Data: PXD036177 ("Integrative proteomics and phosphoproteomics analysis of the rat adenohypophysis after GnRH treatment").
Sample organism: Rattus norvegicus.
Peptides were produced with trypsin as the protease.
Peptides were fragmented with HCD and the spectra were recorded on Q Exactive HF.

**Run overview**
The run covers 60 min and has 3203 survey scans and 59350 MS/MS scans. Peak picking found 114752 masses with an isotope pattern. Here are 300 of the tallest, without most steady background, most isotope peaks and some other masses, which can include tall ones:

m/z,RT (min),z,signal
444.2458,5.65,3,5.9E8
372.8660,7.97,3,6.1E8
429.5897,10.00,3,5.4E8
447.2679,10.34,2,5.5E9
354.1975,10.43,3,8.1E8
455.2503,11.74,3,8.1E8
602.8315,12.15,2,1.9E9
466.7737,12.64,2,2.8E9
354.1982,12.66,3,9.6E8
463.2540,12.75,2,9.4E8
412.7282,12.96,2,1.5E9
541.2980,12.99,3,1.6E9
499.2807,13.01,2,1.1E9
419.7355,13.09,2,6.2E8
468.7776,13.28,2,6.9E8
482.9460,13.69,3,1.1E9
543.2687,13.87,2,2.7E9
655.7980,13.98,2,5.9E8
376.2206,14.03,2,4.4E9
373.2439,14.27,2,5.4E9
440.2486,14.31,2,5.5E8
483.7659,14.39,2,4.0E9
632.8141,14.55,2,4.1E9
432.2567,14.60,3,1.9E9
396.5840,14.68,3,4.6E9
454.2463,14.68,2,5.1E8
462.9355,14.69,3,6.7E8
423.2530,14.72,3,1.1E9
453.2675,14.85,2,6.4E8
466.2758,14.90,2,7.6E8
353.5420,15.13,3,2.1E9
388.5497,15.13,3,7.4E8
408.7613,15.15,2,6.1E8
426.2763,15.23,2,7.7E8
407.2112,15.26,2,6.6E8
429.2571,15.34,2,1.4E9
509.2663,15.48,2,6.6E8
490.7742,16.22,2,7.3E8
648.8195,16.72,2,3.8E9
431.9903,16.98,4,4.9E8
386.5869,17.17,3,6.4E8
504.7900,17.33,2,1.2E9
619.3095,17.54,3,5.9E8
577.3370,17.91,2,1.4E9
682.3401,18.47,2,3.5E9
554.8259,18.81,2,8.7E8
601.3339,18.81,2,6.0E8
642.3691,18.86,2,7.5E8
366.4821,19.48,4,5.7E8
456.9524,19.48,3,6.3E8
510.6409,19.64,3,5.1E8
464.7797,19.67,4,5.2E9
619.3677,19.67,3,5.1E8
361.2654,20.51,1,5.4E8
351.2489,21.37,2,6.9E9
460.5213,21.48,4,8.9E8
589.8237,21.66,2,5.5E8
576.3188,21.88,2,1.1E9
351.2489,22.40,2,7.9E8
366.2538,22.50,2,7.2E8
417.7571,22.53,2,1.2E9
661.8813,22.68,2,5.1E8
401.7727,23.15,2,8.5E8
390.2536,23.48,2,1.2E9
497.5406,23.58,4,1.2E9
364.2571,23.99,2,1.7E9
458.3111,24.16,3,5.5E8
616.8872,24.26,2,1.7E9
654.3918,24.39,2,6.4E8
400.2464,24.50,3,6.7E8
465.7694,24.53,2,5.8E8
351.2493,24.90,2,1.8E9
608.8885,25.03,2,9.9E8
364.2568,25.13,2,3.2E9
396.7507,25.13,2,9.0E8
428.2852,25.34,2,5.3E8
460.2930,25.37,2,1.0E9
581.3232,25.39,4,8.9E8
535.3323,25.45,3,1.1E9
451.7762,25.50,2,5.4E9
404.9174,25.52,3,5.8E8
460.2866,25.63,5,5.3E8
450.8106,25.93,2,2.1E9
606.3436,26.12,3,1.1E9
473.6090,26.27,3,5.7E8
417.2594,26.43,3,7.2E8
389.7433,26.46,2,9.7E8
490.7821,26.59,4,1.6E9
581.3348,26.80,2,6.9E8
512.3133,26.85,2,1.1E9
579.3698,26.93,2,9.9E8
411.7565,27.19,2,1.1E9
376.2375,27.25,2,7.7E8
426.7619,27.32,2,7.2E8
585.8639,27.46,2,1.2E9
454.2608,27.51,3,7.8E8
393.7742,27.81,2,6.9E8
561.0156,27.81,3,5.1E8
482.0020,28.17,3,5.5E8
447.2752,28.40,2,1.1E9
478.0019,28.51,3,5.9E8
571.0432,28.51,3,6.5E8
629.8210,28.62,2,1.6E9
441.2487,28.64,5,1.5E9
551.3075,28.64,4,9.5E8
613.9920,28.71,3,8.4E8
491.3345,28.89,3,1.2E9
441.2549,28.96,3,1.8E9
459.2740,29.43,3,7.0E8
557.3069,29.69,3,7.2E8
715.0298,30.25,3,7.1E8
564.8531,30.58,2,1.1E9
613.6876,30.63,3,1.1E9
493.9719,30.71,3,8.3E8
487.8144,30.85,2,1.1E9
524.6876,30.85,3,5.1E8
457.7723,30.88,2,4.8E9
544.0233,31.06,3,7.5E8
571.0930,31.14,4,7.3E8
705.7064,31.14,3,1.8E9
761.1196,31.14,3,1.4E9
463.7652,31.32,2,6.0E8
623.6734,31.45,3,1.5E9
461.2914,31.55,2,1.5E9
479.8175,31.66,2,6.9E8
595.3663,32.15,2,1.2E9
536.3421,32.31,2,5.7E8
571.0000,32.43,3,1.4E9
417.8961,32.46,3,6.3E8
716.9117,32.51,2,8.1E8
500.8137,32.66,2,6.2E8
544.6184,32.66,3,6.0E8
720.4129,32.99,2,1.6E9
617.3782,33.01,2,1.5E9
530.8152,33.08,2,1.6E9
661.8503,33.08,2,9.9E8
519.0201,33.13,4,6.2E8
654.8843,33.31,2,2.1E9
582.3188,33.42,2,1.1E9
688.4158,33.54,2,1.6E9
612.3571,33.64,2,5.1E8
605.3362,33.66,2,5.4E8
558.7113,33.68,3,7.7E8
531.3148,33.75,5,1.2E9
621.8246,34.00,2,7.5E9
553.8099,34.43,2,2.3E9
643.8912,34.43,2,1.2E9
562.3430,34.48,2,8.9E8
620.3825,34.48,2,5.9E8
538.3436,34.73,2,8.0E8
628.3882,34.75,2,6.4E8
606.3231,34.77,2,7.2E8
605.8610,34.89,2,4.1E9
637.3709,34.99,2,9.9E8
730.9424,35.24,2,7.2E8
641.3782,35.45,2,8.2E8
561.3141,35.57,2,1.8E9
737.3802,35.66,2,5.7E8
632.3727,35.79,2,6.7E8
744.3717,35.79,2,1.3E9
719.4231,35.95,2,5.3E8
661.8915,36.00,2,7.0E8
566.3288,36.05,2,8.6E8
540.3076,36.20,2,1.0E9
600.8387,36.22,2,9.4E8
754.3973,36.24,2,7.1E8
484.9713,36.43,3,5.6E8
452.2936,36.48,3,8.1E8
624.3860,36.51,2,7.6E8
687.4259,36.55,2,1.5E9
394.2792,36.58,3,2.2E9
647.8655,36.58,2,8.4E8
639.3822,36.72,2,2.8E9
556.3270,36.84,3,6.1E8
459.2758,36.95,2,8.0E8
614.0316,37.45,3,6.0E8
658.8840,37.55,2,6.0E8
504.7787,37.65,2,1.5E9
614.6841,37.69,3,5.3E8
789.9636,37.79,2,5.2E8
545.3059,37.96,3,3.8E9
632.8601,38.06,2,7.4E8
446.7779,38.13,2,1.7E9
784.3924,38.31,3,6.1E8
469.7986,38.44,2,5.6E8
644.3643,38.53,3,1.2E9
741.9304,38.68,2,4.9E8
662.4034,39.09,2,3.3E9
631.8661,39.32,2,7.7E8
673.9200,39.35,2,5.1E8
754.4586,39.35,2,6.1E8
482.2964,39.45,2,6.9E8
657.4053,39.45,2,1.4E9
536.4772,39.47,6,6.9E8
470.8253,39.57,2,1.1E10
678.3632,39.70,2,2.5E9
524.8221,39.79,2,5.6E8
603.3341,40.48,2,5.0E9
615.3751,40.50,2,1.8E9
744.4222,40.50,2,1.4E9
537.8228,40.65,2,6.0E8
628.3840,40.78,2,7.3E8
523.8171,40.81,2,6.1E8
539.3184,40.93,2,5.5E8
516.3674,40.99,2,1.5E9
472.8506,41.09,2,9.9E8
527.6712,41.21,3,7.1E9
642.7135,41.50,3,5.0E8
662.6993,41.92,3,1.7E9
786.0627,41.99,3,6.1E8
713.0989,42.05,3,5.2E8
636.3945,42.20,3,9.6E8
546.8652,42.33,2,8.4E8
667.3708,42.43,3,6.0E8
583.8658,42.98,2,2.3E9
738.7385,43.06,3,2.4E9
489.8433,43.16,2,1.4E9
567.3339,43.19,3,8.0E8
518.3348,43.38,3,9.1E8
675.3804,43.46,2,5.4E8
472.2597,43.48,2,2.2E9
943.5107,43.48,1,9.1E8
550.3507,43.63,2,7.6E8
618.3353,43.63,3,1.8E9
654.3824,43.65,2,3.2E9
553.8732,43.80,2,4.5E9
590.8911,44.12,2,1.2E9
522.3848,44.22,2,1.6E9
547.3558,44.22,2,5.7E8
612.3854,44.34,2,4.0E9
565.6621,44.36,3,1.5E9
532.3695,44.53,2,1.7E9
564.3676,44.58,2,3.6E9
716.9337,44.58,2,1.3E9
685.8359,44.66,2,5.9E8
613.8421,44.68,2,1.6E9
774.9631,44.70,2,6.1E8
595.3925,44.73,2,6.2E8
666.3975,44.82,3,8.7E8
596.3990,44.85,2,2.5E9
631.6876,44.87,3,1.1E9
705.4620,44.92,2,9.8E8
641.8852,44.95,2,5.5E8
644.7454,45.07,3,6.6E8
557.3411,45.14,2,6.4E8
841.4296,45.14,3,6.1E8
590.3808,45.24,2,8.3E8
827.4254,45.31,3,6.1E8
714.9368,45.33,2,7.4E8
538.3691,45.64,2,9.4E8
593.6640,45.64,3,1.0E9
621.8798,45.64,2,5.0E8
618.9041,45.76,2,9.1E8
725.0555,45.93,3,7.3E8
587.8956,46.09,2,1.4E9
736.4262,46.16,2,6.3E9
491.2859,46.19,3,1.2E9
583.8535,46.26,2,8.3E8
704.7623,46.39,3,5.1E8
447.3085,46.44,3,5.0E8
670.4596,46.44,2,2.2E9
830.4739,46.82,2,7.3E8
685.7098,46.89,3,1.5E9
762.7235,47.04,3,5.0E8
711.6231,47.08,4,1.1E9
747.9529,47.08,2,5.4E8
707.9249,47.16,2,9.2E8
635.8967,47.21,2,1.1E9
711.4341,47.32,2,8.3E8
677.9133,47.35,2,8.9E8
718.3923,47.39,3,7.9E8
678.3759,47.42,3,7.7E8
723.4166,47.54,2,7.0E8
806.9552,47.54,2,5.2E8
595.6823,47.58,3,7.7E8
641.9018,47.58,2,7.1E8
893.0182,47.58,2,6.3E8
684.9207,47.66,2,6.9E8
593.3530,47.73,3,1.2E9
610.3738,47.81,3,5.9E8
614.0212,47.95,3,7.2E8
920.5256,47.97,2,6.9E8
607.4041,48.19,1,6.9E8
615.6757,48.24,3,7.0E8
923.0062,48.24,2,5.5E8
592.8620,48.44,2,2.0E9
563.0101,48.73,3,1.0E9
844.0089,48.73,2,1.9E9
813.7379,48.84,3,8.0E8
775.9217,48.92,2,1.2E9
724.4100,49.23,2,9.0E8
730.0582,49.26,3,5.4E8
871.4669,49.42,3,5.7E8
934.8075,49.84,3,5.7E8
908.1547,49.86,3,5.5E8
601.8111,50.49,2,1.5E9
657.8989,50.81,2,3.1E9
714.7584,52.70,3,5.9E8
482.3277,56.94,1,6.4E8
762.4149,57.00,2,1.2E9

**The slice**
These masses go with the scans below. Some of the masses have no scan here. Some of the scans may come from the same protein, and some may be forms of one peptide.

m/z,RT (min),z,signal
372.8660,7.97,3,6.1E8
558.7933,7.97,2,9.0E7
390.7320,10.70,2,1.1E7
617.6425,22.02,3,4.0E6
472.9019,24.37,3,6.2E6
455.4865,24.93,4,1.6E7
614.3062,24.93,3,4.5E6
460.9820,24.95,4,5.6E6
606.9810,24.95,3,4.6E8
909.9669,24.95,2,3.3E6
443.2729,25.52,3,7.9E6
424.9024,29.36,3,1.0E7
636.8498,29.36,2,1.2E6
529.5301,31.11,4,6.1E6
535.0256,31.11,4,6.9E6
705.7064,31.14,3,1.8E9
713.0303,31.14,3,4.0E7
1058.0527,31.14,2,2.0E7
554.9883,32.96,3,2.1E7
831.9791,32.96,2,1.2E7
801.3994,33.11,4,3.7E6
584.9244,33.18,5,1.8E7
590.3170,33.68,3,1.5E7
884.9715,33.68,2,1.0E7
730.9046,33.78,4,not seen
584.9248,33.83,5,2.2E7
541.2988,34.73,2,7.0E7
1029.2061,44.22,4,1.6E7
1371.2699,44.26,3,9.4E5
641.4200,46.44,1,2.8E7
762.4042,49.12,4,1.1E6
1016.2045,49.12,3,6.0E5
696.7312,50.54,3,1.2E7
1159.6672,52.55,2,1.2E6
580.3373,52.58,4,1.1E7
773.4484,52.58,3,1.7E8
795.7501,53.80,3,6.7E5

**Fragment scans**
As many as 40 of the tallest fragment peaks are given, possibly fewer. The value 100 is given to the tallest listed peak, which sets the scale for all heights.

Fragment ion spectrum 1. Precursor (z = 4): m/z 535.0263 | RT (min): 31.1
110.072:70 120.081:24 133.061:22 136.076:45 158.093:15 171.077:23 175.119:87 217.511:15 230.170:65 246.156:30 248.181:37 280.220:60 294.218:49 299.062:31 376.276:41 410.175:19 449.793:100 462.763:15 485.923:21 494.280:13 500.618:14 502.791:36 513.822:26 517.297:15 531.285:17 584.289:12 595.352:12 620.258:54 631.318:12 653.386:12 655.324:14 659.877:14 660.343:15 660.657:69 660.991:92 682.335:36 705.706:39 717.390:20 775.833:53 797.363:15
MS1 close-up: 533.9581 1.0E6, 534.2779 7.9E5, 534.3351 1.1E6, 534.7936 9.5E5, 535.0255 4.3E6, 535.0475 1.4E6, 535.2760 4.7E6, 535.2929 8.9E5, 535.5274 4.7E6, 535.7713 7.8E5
Peak labels: y1 +R at 175.12; y2 +A at 246.16; y5 +C[+57.0215]YL at 682.34; y6++ +D[+21.9819] at 410.18; y9++ +QYE at 620.26; y12++ +PVD at 775.83; b1++ +[+229.1629]-K[+229.1629] at 294.22; b4++ +PVD at 449.79; b5++ +Q at 513.82; b6++ +Y at 595.35; b7++ +E at 659.88; y1-NH3 at 158.09; immonium Y at 136.08; whole tag at 230.17
Ranking: {"[+229.1629]-K[+229.1629]PVDQYEDC[+57.0215]YLAR, carrying a sodium ion in place of a proton (+21.982 Da) at an undetermined site": "90%"}

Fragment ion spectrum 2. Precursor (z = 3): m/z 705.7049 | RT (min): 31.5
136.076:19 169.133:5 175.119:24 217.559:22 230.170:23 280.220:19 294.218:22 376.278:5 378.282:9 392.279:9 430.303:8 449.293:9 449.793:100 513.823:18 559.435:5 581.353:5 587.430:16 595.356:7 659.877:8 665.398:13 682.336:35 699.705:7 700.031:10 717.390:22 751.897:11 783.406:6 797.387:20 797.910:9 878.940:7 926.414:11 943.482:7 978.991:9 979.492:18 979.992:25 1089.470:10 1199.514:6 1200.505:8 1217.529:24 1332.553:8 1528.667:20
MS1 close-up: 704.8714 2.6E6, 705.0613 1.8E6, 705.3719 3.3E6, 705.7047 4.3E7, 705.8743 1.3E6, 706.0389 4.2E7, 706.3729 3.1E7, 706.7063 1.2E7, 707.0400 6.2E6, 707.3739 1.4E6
Against scan 1, this peptide measures about 21.98 Da lighter. Recurring here: scan 1's b1++, b4++, b5++, b6++, b7++, y1 and y5.
Peak labels: y1 +R at 175.12; y5 at 682.34; y7 +ED at 926.41; y8 +Y at 1089.47; y9 +Q at 1217.53; y10 +D at 1332.55; y12 +PV at 1528.67; b1 +[+229.1629]-K[+229.1629] at 587.43; b1++ at 294.22; b3++ +PV at 392.28; b4++ +D at 449.79; b5++ +Q at 513.82; b6++ +Y at 595.36; b7++ +E at 659.88; b8++ +D at 717.39; b10++ +C[+57.0215]Y at 878.94; y9-H2O at 1199.51; y9-NH3 at 1200.51; a1 at 559.44; precursor-H2O+++ at 699.71; precursor-NH3+++ at 700.03; immonium Y at 136.08; whole tag at 230.17
Ranking: {"[+229.1629]-K[+229.1629]PVDQYEDC[+57.0215]YLAR": "99%"}

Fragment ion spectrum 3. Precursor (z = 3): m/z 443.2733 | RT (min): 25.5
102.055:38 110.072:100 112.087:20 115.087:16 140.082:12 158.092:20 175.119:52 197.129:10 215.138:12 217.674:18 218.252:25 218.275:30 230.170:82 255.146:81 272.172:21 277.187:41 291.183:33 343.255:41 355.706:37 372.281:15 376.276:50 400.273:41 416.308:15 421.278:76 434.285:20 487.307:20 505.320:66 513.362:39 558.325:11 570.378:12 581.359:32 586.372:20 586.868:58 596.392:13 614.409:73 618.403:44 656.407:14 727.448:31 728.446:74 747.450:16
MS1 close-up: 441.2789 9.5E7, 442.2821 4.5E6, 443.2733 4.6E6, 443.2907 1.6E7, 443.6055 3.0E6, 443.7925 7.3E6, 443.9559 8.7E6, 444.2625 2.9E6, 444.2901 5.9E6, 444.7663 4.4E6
Peak labels: y1 +K[+229.1629] at 376.28; y2 +E at 505.32; y3 +L at 618.40; y4 +E at 747.45; b1 +[+229.1629]-L at 343.26; b3 +TH at 581.36; b3++ at 291.18; b4++ +E at 355.71; y2-H2O at 487.31; a2 at 416.31; immonium E at 102.06; immonium H at 110.07; whole tag at 230.17
Ranking: {"[+229.1629]-LTHELEK[+229.1629]": "99%"}

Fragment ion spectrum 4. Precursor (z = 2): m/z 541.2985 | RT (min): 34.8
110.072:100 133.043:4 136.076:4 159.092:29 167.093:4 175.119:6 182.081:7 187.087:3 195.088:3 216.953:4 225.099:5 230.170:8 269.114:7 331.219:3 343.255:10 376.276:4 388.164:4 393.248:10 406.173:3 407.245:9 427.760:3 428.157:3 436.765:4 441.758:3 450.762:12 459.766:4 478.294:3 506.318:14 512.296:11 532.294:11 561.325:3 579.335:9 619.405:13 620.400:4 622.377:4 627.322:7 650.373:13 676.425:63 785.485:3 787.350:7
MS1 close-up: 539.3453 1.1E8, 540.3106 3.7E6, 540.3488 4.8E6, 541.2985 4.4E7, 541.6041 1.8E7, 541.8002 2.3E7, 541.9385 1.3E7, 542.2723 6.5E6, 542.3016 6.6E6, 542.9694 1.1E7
Peak labels: y1 +Y at 182.08; y2 +S at 269.11; y3 +H at 406.17; b1 +[+229.1629]-L at 343.26; b2 +Y at 506.32; b3 +L at 619.41; b4 +G at 676.43; b5++ +H at 407.25; b6++ +S at 450.76; y3-H2O at 388.16; b6-H2O++ at 441.76; precursor-H2O++ at 532.29; GH-CO internal at 167.09; GH internal at 195.09; HS internal at 225.10; immonium H at 110.07; immonium Y at 136.08; whole tag at 230.17
Ranking: {"[+229.1629]-LYLGHSY": "98%"}

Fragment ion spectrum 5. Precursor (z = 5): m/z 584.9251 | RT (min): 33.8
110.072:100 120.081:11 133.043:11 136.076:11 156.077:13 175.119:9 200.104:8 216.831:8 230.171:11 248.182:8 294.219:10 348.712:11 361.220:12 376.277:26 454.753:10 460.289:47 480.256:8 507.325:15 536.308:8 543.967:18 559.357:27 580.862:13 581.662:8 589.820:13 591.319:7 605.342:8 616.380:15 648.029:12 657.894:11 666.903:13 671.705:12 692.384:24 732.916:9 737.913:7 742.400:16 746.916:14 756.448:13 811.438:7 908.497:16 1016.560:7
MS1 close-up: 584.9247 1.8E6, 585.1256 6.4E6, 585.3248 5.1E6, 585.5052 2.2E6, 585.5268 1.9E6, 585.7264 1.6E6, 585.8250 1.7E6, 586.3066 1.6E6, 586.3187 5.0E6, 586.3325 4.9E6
Peak labels: y1 +R at 175.12; y3 +VS at 361.22; y4 +V at 460.29; y5 +V at 559.36; y6++ +H at 348.71; y7 +N[+0.9840] at 811.44; y8 +P at 908.50; y8++ at 454.75; y11++ +AQA at 589.82; b1++ +[+229.1629]-K[+229.1629] at 294.22; b5++ at 507.33; b6++ +F at 580.86; b7++ +A at 616.38; b8++ +T at 666.90; b9++ +C[+57.0215] at 746.92; b10+++ +H at 543.97; b11+++ +L at 581.66; b12+++ +A at 605.34; b13+++ +Q at 648.03; b14+++ +A at 671.71; b16+++ +PN[+0.9840] at 742.40; b8-H2O++ at 657.89; b9-H2O++ at 737.91; AQ internal at 200.10; immonium H at 110.07; immonium F at 120.08; immonium C(cam) at 133.04; whole tag at 230.17
Ranking: {"[+229.1629]-K[+229.1629]PVTEFATC[+57.0215]HLAQAPN[+0.9840]HVVVSR": "98%"}

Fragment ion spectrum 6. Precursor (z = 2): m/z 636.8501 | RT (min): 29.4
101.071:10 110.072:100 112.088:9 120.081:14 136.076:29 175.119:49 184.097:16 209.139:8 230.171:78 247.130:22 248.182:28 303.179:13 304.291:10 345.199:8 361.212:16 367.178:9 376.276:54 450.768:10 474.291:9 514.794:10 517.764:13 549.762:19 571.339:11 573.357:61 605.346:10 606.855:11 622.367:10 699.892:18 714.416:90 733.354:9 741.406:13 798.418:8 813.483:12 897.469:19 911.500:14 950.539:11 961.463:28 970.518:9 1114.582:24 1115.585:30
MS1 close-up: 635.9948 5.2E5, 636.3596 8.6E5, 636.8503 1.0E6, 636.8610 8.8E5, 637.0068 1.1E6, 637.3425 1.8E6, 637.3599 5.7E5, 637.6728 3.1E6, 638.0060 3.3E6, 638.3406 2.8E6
Peak labels: y1 +R at 175.12; y2 +Q at 303.18; b1 +[+229.1629]-D at 345.20; b3 +LF at 605.35; b6 +HVE at 970.52; immonium Q at 101.07; immonium H at 110.07; immonium R-NH3 at 112.09; immonium F at 120.08; whole tag at 230.17
Ranking: {"[+229.1629]-DLFHVEQR": "95%"}
Probably mixed in: [+229.1629]-NM[+15.9949]QNVEHVPLTLDR [z=3] - y6 at 714.42; b4 at 733.35; y7 at 813.48; y8 at 950.54; b6 at 961.46

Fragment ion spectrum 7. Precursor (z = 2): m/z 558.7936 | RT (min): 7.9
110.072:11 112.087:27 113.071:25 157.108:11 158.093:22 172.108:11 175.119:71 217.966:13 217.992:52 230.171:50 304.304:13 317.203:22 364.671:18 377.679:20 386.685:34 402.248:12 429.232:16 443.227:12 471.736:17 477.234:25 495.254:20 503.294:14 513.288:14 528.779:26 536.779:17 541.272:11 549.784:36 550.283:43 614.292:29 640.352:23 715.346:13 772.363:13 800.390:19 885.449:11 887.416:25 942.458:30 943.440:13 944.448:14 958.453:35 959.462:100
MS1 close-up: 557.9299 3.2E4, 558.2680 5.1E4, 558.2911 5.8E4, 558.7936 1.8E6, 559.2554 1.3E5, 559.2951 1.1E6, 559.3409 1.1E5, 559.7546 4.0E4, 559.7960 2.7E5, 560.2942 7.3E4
Peak labels: y1 +R at 175.12; y4 +GLG at 402.25; y5 +T at 503.29; y6 +H at 640.35; y7 +C[+57.0215] at 800.39; b1 +[+229.1629]-S at 317.20; b2 +C[+57.0215] at 477.23; b3 +H at 614.29; b4 +T at 715.35; b5 +G at 772.36; b5++ at 386.69; b6 +L at 885.45; b6++ at 443.23; b7 +G at 942.46; b7++ at 471.74; y1-H2O at 157.11; y1-NH3 at 158.09; b5-H2O++ at 377.68; precursor-H2O++ at 549.78; precursor-NH3++ at 550.28; immonium H at 110.07; immonium R-NH3 at 112.09; whole tag at 230.17
Ranking: {"[+229.1629]-SC[+57.0215]HTGLGR": "99%"}

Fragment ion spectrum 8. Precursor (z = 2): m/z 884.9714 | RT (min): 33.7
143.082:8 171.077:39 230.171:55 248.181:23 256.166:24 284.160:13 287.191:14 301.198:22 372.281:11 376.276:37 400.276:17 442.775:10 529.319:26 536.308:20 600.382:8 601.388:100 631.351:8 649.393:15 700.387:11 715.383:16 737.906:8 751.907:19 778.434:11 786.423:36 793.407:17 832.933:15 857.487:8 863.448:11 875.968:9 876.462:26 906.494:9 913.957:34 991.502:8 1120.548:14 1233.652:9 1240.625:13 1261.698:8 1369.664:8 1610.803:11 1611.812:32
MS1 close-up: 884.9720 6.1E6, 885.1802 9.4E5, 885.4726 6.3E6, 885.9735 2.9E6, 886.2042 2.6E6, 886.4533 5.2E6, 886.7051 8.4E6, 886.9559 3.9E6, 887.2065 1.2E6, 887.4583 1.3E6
Peak labels: y1 +K[+229.1629] at 376.28; y2 +C[+57.0215] at 536.31; y3 +L at 649.39; y4 +E at 778.43; y5 +Q at 906.49; y8 +GNY at 1240.63; y9 +E at 1369.66; b1 +[+229.1629]-G at 287.19; b2 +I at 400.28; b3 +E at 529.32; b5 +GN at 700.39; b6 +Y at 863.45; b7 +Q at 991.50; b8 +E at 1120.55; a2 at 372.28; precursor-H2O++ at 875.97; precursor-NH3++ at 876.46; whole tag at 230.17
Ranking: {"[+229.1629]-GIEGNYQELC[+57.0215]K[+229.1629]": "99%"}

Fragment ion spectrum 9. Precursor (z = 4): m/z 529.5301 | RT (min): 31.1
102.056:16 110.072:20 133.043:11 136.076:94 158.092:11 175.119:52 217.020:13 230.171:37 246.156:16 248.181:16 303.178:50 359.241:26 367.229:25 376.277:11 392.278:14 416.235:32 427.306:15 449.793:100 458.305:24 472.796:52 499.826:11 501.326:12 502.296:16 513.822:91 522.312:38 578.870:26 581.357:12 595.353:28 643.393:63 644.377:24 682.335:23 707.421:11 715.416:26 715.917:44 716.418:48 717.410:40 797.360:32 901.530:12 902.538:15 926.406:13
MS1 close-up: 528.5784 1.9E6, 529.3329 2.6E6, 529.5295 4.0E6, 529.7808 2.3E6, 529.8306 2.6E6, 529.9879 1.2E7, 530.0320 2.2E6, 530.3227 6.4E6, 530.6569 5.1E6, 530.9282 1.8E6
The same neutral mass as scan 2, at another charge and at about the same time. The peaks in common include scan 2's b3++, b4++, b5++, b6++, y1, y5 and y7.
Peak labels: y1 +R at 175.12; y2 +A at 246.16; y3 +L at 359.24; y5 +C[+57.0215]Y at 682.34; y6 +D at 797.36; y7 +E at 926.41; b3++ +[+229.1629]-K[+229.1629]PV at 392.28; b4++ +D at 449.79; b5++ +Q at 513.82; b6++ +Y at 595.35; y1-NH3 at 158.09; immonium E at 102.06; immonium C(cam) at 133.04; immonium Y at 136.08; whole tag at 230.17
Ranking: {"[+229.1629]-K[+229.1629]PVDQYEDC[+57.0215]YLAR": "99%"}

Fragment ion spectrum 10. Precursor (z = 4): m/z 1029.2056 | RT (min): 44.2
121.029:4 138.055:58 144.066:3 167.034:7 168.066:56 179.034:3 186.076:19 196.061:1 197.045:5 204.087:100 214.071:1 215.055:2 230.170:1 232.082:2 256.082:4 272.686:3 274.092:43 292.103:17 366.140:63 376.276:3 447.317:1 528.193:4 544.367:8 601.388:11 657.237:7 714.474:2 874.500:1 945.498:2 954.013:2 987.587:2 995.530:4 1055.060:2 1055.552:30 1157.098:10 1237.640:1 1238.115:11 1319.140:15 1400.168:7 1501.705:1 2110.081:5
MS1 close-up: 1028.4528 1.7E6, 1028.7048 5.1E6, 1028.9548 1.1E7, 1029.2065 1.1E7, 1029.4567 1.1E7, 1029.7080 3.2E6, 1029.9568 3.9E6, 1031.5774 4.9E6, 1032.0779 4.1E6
Peak labels: y1 +K[+229.1629] at 376.28; y2 +A at 447.32; y3 +P at 544.37; y3++ at 272.69; y4 +G at 601.39; y5 +I at 714.47; y6 +C[+57.0215] at 874.50; y7 +L at 987.59; HexNAc fragment at 138.06; HexNAc fragment at 144.07; HexNAc-2H2O at 168.07; HexNAc-H2O at 186.08; HexNAc at 204.09; NeuAc-H2O at 274.09; NeuAc at 292.10; HexHexNAc at 366.14; Hex2HexNAc at 528.19; HexHexNAcNeuAc at 657.24; Y0++ at 954.01; Y1++ at 1055.55; Y2++ at 1157.10; Y3++ at 1238.12; Y4++ at 1319.14; Y5++ at 1400.17; Y1 at 2110.08; whole tag at 230.17
Ranking: {"[+229.1629]-N[+2204.7724]STLC[+57.0215]DLC[+57.0215]IGPAK[+229.1629] selected as M+2": "90%"}

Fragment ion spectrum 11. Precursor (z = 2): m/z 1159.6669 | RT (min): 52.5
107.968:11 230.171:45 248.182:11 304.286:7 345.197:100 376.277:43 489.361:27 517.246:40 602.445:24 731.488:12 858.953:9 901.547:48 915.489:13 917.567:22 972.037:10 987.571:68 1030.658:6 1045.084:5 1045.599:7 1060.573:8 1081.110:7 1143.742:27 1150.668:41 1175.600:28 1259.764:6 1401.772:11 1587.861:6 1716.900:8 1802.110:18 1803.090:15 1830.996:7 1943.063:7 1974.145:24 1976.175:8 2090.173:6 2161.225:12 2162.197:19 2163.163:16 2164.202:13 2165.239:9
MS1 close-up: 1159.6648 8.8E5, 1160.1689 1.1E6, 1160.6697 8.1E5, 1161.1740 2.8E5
Peak labels: y1 +K[+229.1629] at 376.28; y2 +L at 489.36; y3 +I at 602.45; y4 +E at 731.49; y5 +W at 917.57; y6 +I at 1030.66; y7 +L at 1143.74; y11 at 1802.11; y11++ at 901.55; y13 +GD at 1974.15; y13++ at 987.57; b1 +[+229.1629]-N[+0.9840] at 345.20; b3 +GD at 517.25; b6 +GK[+229.1629]E at 1060.57; b7 +D at 1175.60; b9 +LI at 1401.77; b10 +W at 1587.86; b11 +E at 1716.90; b11++ at 858.95; b12++ +I at 915.49; b13 +L at 1943.06; b13++ at 972.04; precursor-H2O++ at 1150.67; whole tag at 230.17
Ranking: {"[+229.1629]-N[+0.9840]GDGK[+229.1629]EDLIWEILK[+229.1629]": "99%"}

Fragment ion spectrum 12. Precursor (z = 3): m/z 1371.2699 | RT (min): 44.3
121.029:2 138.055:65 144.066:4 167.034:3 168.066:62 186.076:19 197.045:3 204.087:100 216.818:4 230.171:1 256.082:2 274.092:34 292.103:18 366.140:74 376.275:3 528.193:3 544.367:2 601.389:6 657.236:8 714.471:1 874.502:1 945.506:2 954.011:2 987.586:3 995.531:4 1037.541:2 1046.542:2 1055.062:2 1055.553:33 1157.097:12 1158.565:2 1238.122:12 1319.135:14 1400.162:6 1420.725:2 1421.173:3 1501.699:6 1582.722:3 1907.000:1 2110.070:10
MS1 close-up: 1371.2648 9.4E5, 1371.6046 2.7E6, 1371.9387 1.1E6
Peak labels: y1 +K[+229.1629] at 376.28; y3 +PA at 544.37; y4 +G at 601.39; y5 +I at 714.47; y6 +C[+57.0215] at 874.50; y7 +L at 987.59; HexNAc fragment at 138.06; HexNAc fragment at 144.07; HexNAc-2H2O at 168.07; HexNAc-H2O at 186.08; HexNAc at 204.09; NeuAc-H2O at 274.09; NeuAc at 292.10; HexHexNAc at 366.14; Hex2HexNAc at 528.19; HexHexNAcNeuAc at 657.24; Y0++ at 954.01; Y1++ at 1055.55; Y2++ at 1157.10; Y3++ at 1238.12; Y4++ at 1319.14; Y5++ at 1400.16; Y0 at 1907.00; whole tag at 230.17
Ranking: {"[+229.1629]-N[+2204.7724]STLC[+57.0215]DLC[+57.0215]IGPAK[+229.1629]": "90%"}

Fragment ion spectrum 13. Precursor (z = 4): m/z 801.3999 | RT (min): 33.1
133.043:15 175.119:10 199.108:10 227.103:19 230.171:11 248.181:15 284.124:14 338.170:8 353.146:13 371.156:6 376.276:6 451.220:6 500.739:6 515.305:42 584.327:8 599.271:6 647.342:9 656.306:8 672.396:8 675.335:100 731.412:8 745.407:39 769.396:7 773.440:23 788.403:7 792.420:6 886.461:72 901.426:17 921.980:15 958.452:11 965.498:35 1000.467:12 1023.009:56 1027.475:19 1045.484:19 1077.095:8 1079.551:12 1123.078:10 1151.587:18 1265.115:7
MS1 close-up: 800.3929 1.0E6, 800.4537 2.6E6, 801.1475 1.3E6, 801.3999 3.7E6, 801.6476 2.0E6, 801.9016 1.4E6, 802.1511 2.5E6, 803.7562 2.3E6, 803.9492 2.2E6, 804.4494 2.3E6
Peak labels: y1 +R at 175.12; y5 at 656.31; y6 +L at 769.40; y8 +C[+57.0215]A at 1000.47; y8++ at 500.74; y10++ +K[+229.1629]W[+31.9898] at 788.40; y12++ +PV at 886.46; y13++ +A at 921.98; y14++ +S at 965.50; y15++ +D at 1023.01; y16++ +I at 1079.55; y17++ +S at 1123.08; y18++ +G at 1151.59; b3 +[+229.1629]-EGV at 515.31; b4 +C[+57.0215] at 675.34; b6 +PE at 901.43; b7 +G at 958.45; b8 +S at 1045.48; b8-H2O at 1027.48; a4 at 647.34; PE-CO internal at 199.11; PE internal at 227.10; PEG internal at 284.12; PEGS internal at 371.16; PEGSID internal at 599.27; immonium C(cam) at 133.04; whole tag at 230.17
Ranking: {"[+229.1629]-EGVC[+57.0215]PEGSIDSAPVK[+229.1629]W[+31.9898]C[+57.0215]ALSHQER": "90%"}

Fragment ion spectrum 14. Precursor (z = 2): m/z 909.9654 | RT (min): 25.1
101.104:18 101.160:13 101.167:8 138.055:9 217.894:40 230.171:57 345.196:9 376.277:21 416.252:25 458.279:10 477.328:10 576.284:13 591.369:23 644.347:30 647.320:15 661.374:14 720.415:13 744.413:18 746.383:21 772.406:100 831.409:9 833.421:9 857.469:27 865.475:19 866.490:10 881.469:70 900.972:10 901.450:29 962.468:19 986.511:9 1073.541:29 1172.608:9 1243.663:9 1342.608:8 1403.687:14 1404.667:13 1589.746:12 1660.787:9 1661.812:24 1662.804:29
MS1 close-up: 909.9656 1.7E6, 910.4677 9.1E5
Peak labels: y1 +K[+229.1629] at 376.28; y2 +T at 477.33; y3 +N at 591.37; y4 +E at 720.42; y5 +H at 857.47; y6 +E at 986.51; y7 +S at 1073.54; y8 +V at 1172.61; y9 +A at 1243.66; y10 +C[+57.0215] at 1403.69; b1 +[+229.1629]-W at 416.25; b2 +C[+57.0215] at 576.28; b3 +A at 647.32; b4 +V at 746.38; b5 +S at 833.42; b6 +E at 962.47; b9 +HEN at 1342.61; precursor-H2O++ at 900.97; precursor-NH3++ at 901.45; whole tag at 230.17
Ranking: {"[+229.1629]-WC[+57.0215]AVSEHENTK[+229.1629]": "99%"}

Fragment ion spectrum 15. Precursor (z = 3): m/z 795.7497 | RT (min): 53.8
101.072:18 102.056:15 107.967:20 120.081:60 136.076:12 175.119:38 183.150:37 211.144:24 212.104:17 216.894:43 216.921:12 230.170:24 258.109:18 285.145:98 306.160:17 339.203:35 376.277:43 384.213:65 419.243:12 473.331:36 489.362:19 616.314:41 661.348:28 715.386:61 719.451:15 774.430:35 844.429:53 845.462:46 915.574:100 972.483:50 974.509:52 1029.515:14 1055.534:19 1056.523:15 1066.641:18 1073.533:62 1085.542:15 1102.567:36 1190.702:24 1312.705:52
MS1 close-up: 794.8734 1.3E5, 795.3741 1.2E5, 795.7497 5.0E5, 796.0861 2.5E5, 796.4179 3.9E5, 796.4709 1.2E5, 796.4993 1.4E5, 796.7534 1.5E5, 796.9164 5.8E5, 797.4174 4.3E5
Peak labels: y1 +R at 175.12; y2 +M at 306.16; y3 +L at 419.24; y5 +NQ at 661.35; y6 +L at 774.43; y7 +A at 845.46; y8 +E at 974.51; y9 +Q at 1102.57; y11 +PL at 1312.71; b3 +[+229.1629]-QEE at 616.31; b4 +V at 715.39; b5 +E at 844.43; b6 +Q at 972.48; b7 +T at 1073.53; y9-NH3 at 1085.54; PL-CO internal at 183.15; PL internal at 211.14; EQ internal at 258.11; PLQ internal at 339.20; immonium Q at 101.07; immonium E at 102.06; whole tag at 230.17
Ranking: {"[+229.1629]-QEEVEQTPLQEALNQLMR": "99%"}

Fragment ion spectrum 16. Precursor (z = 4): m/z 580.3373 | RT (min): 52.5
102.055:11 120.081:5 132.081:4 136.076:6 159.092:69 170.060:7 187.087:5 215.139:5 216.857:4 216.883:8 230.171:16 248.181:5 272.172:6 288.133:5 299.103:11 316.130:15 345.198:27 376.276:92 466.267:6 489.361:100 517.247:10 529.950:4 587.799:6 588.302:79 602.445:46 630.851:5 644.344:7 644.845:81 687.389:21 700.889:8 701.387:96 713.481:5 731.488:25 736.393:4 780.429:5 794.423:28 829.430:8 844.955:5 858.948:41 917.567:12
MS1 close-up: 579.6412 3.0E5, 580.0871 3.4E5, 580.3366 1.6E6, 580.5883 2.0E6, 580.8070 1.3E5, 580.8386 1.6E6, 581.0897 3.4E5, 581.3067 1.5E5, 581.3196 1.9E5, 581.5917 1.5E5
The same neutral mass as scan 11, in a different charge state and at about the same time. Shared peaks include scan 11's b1, b3, b11++, y1, y2, y3, y4 and y5.
Peak labels: y1 +K[+229.1629] at 376.28; y2 +L at 489.36; y3 +I at 602.45; y4 +E at 731.49; y5 +W at 917.57; b1 +[+229.1629]-N[+0.9840] at 345.20; b3 +GD at 517.25; b5++ +GK[+229.1629] at 466.27; b7++ +ED at 588.30; b8++ +L at 644.85; b9++ +I at 701.39; b10++ +W at 794.42; b11++ +E at 858.95; y4-H2O at 713.48; WE-CO internal at 288.13; WE internal at 316.13; immonium E at 102.06; immonium W at 159.09; whole tag at 230.17
Ranking: {"[+229.1629]-N[+0.9840]GDGK[+229.1629]EDLIWEILK[+229.1629]": "99%"}

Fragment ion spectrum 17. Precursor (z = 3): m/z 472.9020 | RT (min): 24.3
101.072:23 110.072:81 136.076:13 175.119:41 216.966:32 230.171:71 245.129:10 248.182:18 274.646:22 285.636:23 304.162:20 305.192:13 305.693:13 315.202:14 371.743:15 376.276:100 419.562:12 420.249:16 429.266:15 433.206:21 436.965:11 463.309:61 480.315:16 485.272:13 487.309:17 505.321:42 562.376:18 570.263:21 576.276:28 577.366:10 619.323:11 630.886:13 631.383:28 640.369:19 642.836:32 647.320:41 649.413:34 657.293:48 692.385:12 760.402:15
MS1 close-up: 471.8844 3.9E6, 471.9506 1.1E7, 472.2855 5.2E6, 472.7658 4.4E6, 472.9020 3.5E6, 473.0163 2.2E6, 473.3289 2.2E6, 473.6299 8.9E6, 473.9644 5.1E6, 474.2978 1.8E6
Peak labels: y1 +R at 175.12; y2 +E at 304.16; y3 +Q[+0.9840] at 433.21; y4 +H at 570.26; y4++ at 285.64; y5 +S at 657.29; b2 +[+229.1629]-WC[+57.0215] at 576.28; b3 +A at 647.32; b4 +L at 760.40; a3 at 619.32; immonium H at 110.07; whole tag at 230.17
Ranking: {"[+229.1629]-WC[+57.0215]ALSHQ[+0.9840]ER": "99%"}

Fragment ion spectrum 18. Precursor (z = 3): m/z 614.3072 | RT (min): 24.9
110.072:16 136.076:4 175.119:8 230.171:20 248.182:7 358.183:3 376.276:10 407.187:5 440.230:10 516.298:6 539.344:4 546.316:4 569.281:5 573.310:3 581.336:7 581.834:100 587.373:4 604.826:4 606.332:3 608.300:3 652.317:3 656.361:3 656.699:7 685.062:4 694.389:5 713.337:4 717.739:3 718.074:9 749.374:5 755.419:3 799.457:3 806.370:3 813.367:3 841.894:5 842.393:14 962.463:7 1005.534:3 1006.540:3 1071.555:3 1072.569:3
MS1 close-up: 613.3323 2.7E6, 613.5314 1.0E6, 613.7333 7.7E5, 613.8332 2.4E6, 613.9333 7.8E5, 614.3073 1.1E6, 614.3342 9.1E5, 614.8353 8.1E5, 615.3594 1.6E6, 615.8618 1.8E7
Peak labels: y1 +K[+229.1629] at 376.28; y5++ at 440.23; y10++ at 713.34; b6 at 962.46; precursor-H2O+++ at 608.30; immonium H at 110.07; whole tag at 230.17
Ranking: {"[+229.1629]-WC[+57.0215]AVSEHENTK[+229.1629] with a sodium ion in place of a proton (+21.982 Da) (unlocalised)": "30%", "something else": "70%"}

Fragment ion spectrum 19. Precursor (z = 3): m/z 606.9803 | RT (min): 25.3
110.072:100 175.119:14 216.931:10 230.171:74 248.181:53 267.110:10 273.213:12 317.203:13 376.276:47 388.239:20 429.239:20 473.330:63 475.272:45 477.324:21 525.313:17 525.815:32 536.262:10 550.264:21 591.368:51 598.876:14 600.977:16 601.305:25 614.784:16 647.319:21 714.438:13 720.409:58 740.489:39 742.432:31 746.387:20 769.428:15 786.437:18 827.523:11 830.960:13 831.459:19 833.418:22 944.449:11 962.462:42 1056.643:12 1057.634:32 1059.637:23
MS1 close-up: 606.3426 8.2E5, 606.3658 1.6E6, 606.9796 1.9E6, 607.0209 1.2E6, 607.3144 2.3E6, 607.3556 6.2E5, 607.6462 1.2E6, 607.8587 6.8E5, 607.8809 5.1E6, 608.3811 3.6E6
Same neutral mass as scan 14, in a different charge state and at about the same time. Recurring here: scan 14's b3, b4, b5, b6, y1, y2, y3 and y4.
Peak labels: y1 +K[+229.1629] at 376.28; y2 +T at 477.32; y3 +N at 591.37; y4 +E at 720.41; y5++ +H at 429.24; b3 +[+229.1629]-WC[+57.0215]A at 647.32; b4 +V at 746.39; b5 +S at 833.42; b6 +E at 962.46; b7++ +H at 550.26; b8++ +E at 614.78; b6-H2O at 944.45; precursor-H2O+++ at 600.98; precursor-NH3+++ at 601.31; EH internal at 267.11; immonium H at 110.07; whole tag at 230.17
Ranking: {"[+229.1629]-WC[+57.0215]AVSEHENTK[+229.1629]": "99%"}

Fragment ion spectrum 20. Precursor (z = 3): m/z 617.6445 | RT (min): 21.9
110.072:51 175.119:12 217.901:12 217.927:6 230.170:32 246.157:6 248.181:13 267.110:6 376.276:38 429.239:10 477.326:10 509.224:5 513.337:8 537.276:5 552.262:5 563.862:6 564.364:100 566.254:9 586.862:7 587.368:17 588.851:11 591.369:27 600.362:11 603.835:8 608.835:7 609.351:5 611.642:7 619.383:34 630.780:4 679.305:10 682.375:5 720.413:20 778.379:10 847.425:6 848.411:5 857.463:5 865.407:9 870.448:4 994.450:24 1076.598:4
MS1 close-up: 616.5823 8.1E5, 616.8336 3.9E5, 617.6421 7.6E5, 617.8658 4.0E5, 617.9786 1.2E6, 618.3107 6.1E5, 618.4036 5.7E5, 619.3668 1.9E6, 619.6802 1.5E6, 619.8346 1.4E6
Relative to scan 19, this peptide measures about 31.99 Da heavier. Recurring here: that scan's y1, y2, y3, y4 and y5++. Moved by the same mass, divided by the ion's charge: that scan's b3 to 679.31, b4 to 778.38, b5 to 865.41, b6 to 994.45, b7++ to 566.25.
Peak labels: y1 +K[+229.1629] at 376.28; y2 +T at 477.33; y3 +N at 591.37; y4 +E at 720.41; y5 +H at 857.46; y5++ at 429.24; y7++ +SE at 537.28; b3 +[+229.1629]-W[+31.9898]C[+57.0215]A at 679.31; b4 +V at 778.38; b5 +S at 865.41; b6 +E at 994.45; b7++ +H at 566.25; b8++ +E at 630.78; precursor-H2O+++ at 611.64; EH internal at 267.11; immonium H at 110.07; whole tag at 230.17
Ranking: {"[+229.1629]-W[+31.9898]C[+57.0215]AVSEHENTK[+229.1629]": "90%"}

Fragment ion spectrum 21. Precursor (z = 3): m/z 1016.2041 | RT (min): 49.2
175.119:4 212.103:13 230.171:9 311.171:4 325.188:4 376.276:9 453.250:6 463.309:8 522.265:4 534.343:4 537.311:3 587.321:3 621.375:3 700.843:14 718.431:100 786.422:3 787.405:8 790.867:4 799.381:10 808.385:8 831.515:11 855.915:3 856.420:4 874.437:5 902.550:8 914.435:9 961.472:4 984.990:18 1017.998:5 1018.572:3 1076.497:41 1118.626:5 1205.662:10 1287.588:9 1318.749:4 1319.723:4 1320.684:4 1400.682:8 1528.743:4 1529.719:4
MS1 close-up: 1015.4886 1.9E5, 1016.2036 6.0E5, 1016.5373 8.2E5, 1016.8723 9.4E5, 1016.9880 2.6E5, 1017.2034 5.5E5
Peak labels: y1 +K[+229.1629] at 376.28; y2 +S at 463.31; y3 +A at 534.34; y4 +S at 621.38; y5 +P at 718.43; y6 +L at 831.52; y7 +A at 902.55; y9 +TD at 1118.63; y10 +S at 1205.66; y11 +L at 1318.75; b3 +[+229.1629]-LED at 587.32; b5 +AE at 787.41; b6 +S at 874.44; b7 +S at 961.47; b8 +D at 1076.50; b10 +PN at 1287.59; b11 +L at 1400.68; b12 +Q at 1528.74; b6-H2O at 856.42; PN internal at 212.10; PNL internal at 325.19; PNLQ internal at 453.25; whole tag at 230.17
Ranking: {"[+229.1629]-LEDAESSDPNLQSLLSTDALPSASK[+229.1629]": "99%"}

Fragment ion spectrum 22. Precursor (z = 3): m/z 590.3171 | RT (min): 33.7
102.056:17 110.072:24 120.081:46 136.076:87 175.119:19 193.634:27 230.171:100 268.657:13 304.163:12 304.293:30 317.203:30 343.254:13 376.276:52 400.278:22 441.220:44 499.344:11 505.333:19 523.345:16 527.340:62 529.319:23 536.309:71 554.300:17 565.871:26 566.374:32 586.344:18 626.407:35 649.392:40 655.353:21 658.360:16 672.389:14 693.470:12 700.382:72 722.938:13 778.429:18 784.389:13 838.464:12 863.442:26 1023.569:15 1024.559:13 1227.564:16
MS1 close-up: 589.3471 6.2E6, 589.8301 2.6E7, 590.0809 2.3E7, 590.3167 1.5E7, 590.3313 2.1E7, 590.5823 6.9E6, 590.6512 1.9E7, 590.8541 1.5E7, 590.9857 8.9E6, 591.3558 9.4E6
The same neutral mass as scan 8, in a different charge state and at about the same time. Recurring here: that scan's b2, b3, b5, b6, y1, y2, y3 and y4.
Peak labels: y1 +K[+229.1629] at 376.28; y2 +C[+57.0215] at 536.31; y2++ at 268.66; y3 +L at 649.39; y4 +E at 778.43; b2 +[+229.1629]-GI at 400.28; b3 +E at 529.32; b4 +G at 586.34; b5 +N at 700.38; b6 +Y at 863.44; a5 at 672.39; immonium E at 102.06; immonium Y at 136.08; whole tag at 230.17
Ranking: {"[+229.1629]-GIEGNYQELC[+57.0215]K[+229.1629]": "98%"}
Probably mixed in: [+229.1629]-SPIVFK[+229.1629]PTDEETIHER [z=4] - y1 at 175.12; y2 at 304.16; y3 at 441.22; b3 at 527.34; b4 at 626.41; y5 at 655.35

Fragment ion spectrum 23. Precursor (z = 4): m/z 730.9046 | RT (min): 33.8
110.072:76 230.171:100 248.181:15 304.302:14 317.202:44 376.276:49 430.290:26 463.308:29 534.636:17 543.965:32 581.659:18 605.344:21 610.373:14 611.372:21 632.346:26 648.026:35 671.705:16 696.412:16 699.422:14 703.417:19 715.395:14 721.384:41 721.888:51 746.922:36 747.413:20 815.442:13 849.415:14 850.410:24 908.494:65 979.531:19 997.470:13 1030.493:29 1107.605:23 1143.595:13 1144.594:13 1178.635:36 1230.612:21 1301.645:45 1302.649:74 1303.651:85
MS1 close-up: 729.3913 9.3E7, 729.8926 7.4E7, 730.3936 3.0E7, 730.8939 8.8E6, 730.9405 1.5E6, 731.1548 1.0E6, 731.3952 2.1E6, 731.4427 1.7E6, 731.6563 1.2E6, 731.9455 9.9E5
The same neutral mass as scan 5, in a different charge state and at about the same time. Shared peaks include scan 5's b9++, b10+++, b11+++, b12+++, b13+++, b14+++ and y8.
Peak labels: y6 at 696.41; y8 +PN[+0.9840] at 908.49; y9 +A at 979.53; y10 +Q at 1107.61; y11 +A at 1178.64; b9++ at 746.92; b10++ +H at 815.44; b10+++ at 543.97; b11+++ +L at 581.66; b12+++ +A at 605.34; b13+++ +Q at 648.03; b14+++ +A at 671.71; immonium H at 110.07; whole tag at 230.17
Ranking: {"[+229.1629]-K[+229.1629]PVTEFATC[+57.0215]HLAQAPN[+0.9840]HVVVSR": "75%", "something else": "25%"}

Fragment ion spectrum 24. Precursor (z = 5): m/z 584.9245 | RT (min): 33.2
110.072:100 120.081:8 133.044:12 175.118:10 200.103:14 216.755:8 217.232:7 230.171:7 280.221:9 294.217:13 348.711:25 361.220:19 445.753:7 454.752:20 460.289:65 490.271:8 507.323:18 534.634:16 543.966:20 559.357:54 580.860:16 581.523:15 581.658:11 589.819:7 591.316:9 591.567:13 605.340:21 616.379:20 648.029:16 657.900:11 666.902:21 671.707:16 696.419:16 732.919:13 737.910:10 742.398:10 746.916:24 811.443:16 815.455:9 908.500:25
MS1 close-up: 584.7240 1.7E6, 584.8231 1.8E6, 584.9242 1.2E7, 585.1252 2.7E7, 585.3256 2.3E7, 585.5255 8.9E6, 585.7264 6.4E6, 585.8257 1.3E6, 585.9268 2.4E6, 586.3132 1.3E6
Same precursor as scan 5. Recurring here: scan 5's y3, y4, y5, y6++, y7, y8, y8++ and y11++.
Peak labels: y1 +R at 175.12; y3 +VS at 361.22; y4 +V at 460.29; y5 +V at 559.36; y6 +H at 696.42; y6++ at 348.71; y7 +N[+0.9840] at 811.44; y8 +P at 908.50; y8++ at 454.75; y9++ +A at 490.27; y11++ +AQ at 589.82; b1++ +[+229.1629]-K[+229.1629] at 294.22; b5++ at 507.32; b6++ +F at 580.86; b7++ +A at 616.38; b8++ +T at 666.90; b9++ +C[+57.0215] at 746.92; b10++ +H at 815.46; b10+++ at 543.97; b11+++ +L at 581.66; b12+++ +A at 605.34; b13+++ +Q at 648.03; b14+++ +A at 671.71; b16+++ +PN[+0.9840] at 742.40; y8-H2O++ at 445.75; b8-H2O++ at 657.90; b9-H2O++ at 737.91; precursor-NH3^5 at 581.52; AQ internal at 200.10; immonium H at 110.07; immonium F at 120.08; immonium C(cam) at 133.04; whole tag at 230.17
Ranking: {"[+229.1629]-K[+229.1629]PVTEFATC[+57.0215]HLAQAPN[+0.9840]HVVVSR": "99%"}

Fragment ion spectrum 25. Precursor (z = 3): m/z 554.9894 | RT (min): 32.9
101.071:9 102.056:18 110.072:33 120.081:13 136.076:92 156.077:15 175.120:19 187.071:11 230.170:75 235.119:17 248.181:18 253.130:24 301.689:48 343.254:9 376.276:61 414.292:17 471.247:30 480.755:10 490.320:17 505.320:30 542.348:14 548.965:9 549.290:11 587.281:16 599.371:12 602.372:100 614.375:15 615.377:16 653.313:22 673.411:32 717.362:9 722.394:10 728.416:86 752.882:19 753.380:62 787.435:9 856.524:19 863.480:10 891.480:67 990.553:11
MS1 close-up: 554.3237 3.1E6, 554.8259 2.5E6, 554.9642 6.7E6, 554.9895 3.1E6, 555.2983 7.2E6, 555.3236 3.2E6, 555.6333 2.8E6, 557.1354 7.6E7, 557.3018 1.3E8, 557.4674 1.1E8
Peak labels: y1 +K[+229.1629] at 376.28; y2 +E at 505.32; y3 +P at 602.37; y3++ at 301.69; y4 +A at 673.41; b1 +[+229.1629]-L at 343.25; b2 +A at 414.29; b3 +Q at 542.35; b4 +G at 599.37; b5 +E at 728.42; b6 +Y at 891.48; b7 +V at 990.55; a6 at 863.48; GE internal at 187.07; immonium Q at 101.07; immonium E at 102.06; immonium Y at 136.08; whole tag at 230.17
Ranking: {"[+229.1629]-LAQGEYVAPEK[+229.1629]": "99%"}

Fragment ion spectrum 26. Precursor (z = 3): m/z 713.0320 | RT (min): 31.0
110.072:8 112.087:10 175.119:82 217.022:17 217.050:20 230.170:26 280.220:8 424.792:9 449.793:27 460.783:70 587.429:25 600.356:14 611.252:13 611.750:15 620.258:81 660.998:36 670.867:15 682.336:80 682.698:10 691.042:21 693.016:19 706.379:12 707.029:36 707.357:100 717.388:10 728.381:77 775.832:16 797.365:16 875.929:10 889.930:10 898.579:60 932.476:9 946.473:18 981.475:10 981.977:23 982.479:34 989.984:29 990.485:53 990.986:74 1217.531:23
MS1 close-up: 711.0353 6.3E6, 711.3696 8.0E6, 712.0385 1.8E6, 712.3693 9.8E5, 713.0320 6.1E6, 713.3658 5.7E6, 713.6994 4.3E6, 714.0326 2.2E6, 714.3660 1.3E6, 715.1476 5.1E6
The same neutral mass as scan 1, in a different charge state and at about the same time. A modification may sit on another residue here, which would move the fragments between the two sites. The peaks in common include that scan's y1, y5 and y12++.
Peak labels: y1 +R at 175.12; y5 at 682.34; y6 +D at 797.37; y9 +QYE at 1217.53; y12++ +PVD[+21.9819] at 775.83; b1 +[+229.1629]-K[+229.1629] at 587.43; b4++ +PVD[+21.9819] at 460.78; b7++ +QYE at 670.87; b8++ +D at 728.38; b10++ +C[+57.0215]Y at 889.93; b11++ +L at 946.47; b12++ +A at 981.98; precursor-H2O+++ at 707.03; precursor-NH3+++ at 707.36; immonium R-NH3 at 112.09; whole tag at 230.17; b12++ isotope at 982.48
Ranking: {"[+229.1629]-K[+229.1629]PVDQYEDC[+57.0215]YLAR and a sodium ion in place of a proton (+21.982 Da), position not fixed by the fragments": "90%"}

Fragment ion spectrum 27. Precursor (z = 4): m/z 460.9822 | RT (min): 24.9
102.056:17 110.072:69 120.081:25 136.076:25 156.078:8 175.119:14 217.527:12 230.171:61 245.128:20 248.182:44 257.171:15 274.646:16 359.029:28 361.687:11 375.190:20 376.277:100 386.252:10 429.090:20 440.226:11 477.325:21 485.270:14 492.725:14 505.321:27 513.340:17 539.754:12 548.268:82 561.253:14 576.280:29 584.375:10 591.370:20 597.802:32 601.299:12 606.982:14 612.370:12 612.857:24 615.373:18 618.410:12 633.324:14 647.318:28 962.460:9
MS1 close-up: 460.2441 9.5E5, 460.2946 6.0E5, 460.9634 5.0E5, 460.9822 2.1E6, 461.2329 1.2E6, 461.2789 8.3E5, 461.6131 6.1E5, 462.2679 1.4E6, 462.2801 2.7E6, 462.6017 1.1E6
Peak labels: nothing assigned
Ranking: no reliable match

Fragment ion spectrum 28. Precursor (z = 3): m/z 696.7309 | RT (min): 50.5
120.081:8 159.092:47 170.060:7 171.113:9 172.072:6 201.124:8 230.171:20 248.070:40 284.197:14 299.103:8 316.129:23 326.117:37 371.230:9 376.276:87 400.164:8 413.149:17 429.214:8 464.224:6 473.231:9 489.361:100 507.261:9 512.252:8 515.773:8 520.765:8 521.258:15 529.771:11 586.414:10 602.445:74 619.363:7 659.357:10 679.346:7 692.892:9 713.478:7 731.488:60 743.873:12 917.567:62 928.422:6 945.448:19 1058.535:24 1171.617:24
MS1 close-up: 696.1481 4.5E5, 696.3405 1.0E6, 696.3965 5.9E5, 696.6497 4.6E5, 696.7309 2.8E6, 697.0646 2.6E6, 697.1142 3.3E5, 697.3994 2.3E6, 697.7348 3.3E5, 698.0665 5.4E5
Relative to scan 11, the neutral mass is about 230.15 Da lighter. Recurring here: scan 11's y1, y2, y3, y4 and y5. Moved by the same mass, divided by the ion's charge: that scan's b7 to 945.45, b9 to 1171.62, b11++ to 743.87.
Peak labels: y1 +K[+229.1629] at 376.28; y2 +L at 489.36; y3 +I at 602.45; y4 +E at 731.49; y5 +W at 917.57; b2 +NG at 172.07; b7 at 945.45; b7++ at 473.23; b8 +L at 1058.54; b8++ at 529.77; b9 +I at 1171.62; b10++ +W at 679.35; b11++ +E at 743.87; y4-H2O at 713.48; b7-NH3 at 928.42; b7-H2O++ at 464.22; b8-H2O++ at 520.77; b8-NH3++ at 521.26; WE internal at 316.13; IWE internal at 429.21; DGK[+229.1629]E internal at 659.36; immonium W at 159.09; whole tag at 230.17
Ranking: {"NGDGK[+229.1629]EDLIWEILK[+229.1629]": "99%"}

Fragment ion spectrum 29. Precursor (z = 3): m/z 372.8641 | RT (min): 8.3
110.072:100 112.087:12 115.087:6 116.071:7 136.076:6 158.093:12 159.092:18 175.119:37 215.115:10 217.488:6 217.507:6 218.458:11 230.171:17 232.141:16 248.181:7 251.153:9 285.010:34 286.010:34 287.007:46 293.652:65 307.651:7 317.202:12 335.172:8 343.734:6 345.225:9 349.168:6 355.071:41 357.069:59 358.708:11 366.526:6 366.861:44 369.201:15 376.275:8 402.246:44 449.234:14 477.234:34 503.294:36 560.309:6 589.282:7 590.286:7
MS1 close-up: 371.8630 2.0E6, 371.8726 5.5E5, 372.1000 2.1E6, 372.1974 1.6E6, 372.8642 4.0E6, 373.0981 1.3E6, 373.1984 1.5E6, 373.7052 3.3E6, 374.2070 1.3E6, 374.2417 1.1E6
The same neutral mass as scan 7, at another charge and at about the same time. Recurring here: scan 7's b1, b2, y1, y4 and y5.
Peak labels: y1 +R at 175.12; y2 +G at 232.14; y3 +L at 345.23; y4 +G at 402.25; y5 +T at 503.29; b1 +[+229.1629]-S at 317.20; b2 +C[+57.0215] at 477.23; b3++ +H at 307.65; y1-NH3 at 158.09; y2-NH3 at 215.12; b4-H2O++ at 349.17; precursor-H2O+++ at 366.86; immonium H at 110.07; immonium R-NH3 at 112.09; whole tag at 230.17
Ranking: {"[+229.1629]-SC[+57.0215]HTGLGR": "99%"}

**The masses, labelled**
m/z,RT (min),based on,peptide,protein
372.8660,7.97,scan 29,[+229.1629]-SC[+57.0215]HTGLGR,Tf
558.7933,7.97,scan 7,[+229.1629]-SC[+57.0215]HTGLGR,Tf
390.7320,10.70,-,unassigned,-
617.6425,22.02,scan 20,[+229.1629]-W[+31.9898]C[+57.0215]AVSEHENTK[+229.1629],Tf
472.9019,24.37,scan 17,[+229.1629]-WC[+57.0215]ALSHQ[+0.9840]ER,Tf
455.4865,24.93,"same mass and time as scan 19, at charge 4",[+229.1629]-WC[+57.0215]AVSEHENTK[+229.1629],Tf
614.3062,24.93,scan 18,[+229.1629]-WC[+57.0215]AVSEHENTK[+229.1629] with a sodium ion in place of a proton (+21.982 Da) (unlocalised) (only a guess),"Tf, if the peptide is right"
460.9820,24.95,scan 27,unassigned,-
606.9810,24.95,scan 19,[+229.1629]-WC[+57.0215]AVSEHENTK[+229.1629],Tf
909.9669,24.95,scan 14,[+229.1629]-WC[+57.0215]AVSEHENTK[+229.1629],Tf
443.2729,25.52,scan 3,[+229.1629]-LTHELEK[+229.1629],Ccdc88a
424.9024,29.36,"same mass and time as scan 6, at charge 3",[+229.1629]-DLFHVEQR,Ccdc88a
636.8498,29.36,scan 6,[+229.1629]-DLFHVEQR,Ccdc88a
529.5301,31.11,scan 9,[+229.1629]-K[+229.1629]PVDQYEDC[+57.0215]YLAR,Tf
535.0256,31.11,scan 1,[+229.1629]-K[+229.1629]PVDQYEDC[+57.0215]YLAR with a sodium ion in place of a proton (+21.982 Da) (unlocalised),Tf
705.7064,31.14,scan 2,[+229.1629]-K[+229.1629]PVDQYEDC[+57.0215]YLAR,Tf
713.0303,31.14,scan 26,[+229.1629]-K[+229.1629]PVDQYEDC[+57.0215]YLAR with a sodium ion in place of a proton (+21.982 Da) (unlocalised),Tf
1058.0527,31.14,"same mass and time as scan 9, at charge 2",[+229.1629]-K[+229.1629]PVDQYEDC[+57.0215]YLAR,Tf
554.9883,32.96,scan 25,[+229.1629]-LAQGEYVAPEK[+229.1629],Acsl6
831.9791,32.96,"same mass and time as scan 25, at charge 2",[+229.1629]-LAQGEYVAPEK[+229.1629],Acsl6
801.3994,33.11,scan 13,[+229.1629]-EGVC[+57.0215]PEGSIDSAPVK[+229.1629]W[+31.9898]C[+57.0215]ALSHQER,Tf
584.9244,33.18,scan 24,[+229.1629]-K[+229.1629]PVTEFATC[+57.0215]HLAQAPN[+0.9840]HVVVSR,Tf
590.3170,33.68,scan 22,[+229.1629]-GIEGNYQELC[+57.0215]K[+229.1629],Acsl6
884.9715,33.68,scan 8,[+229.1629]-GIEGNYQELC[+57.0215]K[+229.1629],Acsl6
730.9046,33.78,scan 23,[+229.1629]-K[+229.1629]PVTEFATC[+57.0215]HLAQAPN[+0.9840]HVVVSR (uncertain),"Tf, if the peptide is right"
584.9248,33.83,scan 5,[+229.1629]-K[+229.1629]PVTEFATC[+57.0215]HLAQAPN[+0.9840]HVVVSR,Tf
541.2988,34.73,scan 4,[+229.1629]-LYLGHSY,Tf
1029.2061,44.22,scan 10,[+229.1629]-N[+2204.7724]STLC[+57.0215]DLC[+57.0215]IGPAK[+229.1629] selected as M+2,Tf
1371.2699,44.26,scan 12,[+229.1629]-N[+2204.7724]STLC[+57.0215]DLC[+57.0215]IGPAK[+229.1629],Tf
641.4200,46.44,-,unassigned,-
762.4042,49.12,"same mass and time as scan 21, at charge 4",[+229.1629]-LEDAESSDPNLQSLLSTDALPSASK[+229.1629],Asf1a
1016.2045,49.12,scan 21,[+229.1629]-LEDAESSDPNLQSLLSTDALPSASK[+229.1629],Asf1a
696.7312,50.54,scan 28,NGDGK[+229.1629]EDLIWEILK[+229.1629],Tf
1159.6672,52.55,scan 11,[+229.1629]-N[+0.9840]GDGK[+229.1629]EDLIWEILK[+229.1629],Tf
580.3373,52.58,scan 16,[+229.1629]-N[+0.9840]GDGK[+229.1629]EDLIWEILK[+229.1629],Tf
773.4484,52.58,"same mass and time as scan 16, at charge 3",[+229.1629]-N[+0.9840]GDGK[+229.1629]EDLIWEILK[+229.1629],Tf
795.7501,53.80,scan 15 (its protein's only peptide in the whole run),[+229.1629]-QEEVEQTPLQEALNQLMR,Brd7 (rests on one peptide)

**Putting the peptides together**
- Scans 1, 2, 4, 5, 7, 9, 10, 11, 12, 13, 14, 16, 17, 19, 20, 24, 26, 28 and 29: 9 peptides of Serotransferrin (Tf, P12346). These scans cover residues 27-37, 136-143, 252-264, 274-287, 332-338, 347-370, 512-524 and 588-609 of its 698 residues. Scans 18 and 23 may belong here too.
- Scans 3 and 6: 2 peptides of Coiled coil domain containing 88A (Ccdc88a, A0ABK0LW68). These scans cover residues 928-934 and 1350-1357 of its 2016 residues.
- Scans 8, 22 and 25: 2 peptides of Long-chain-fatty-acid--CoA ligase 6 (Acsl6, P33124). These scans cover residues 562-572 and 616-626 of its 697 residues.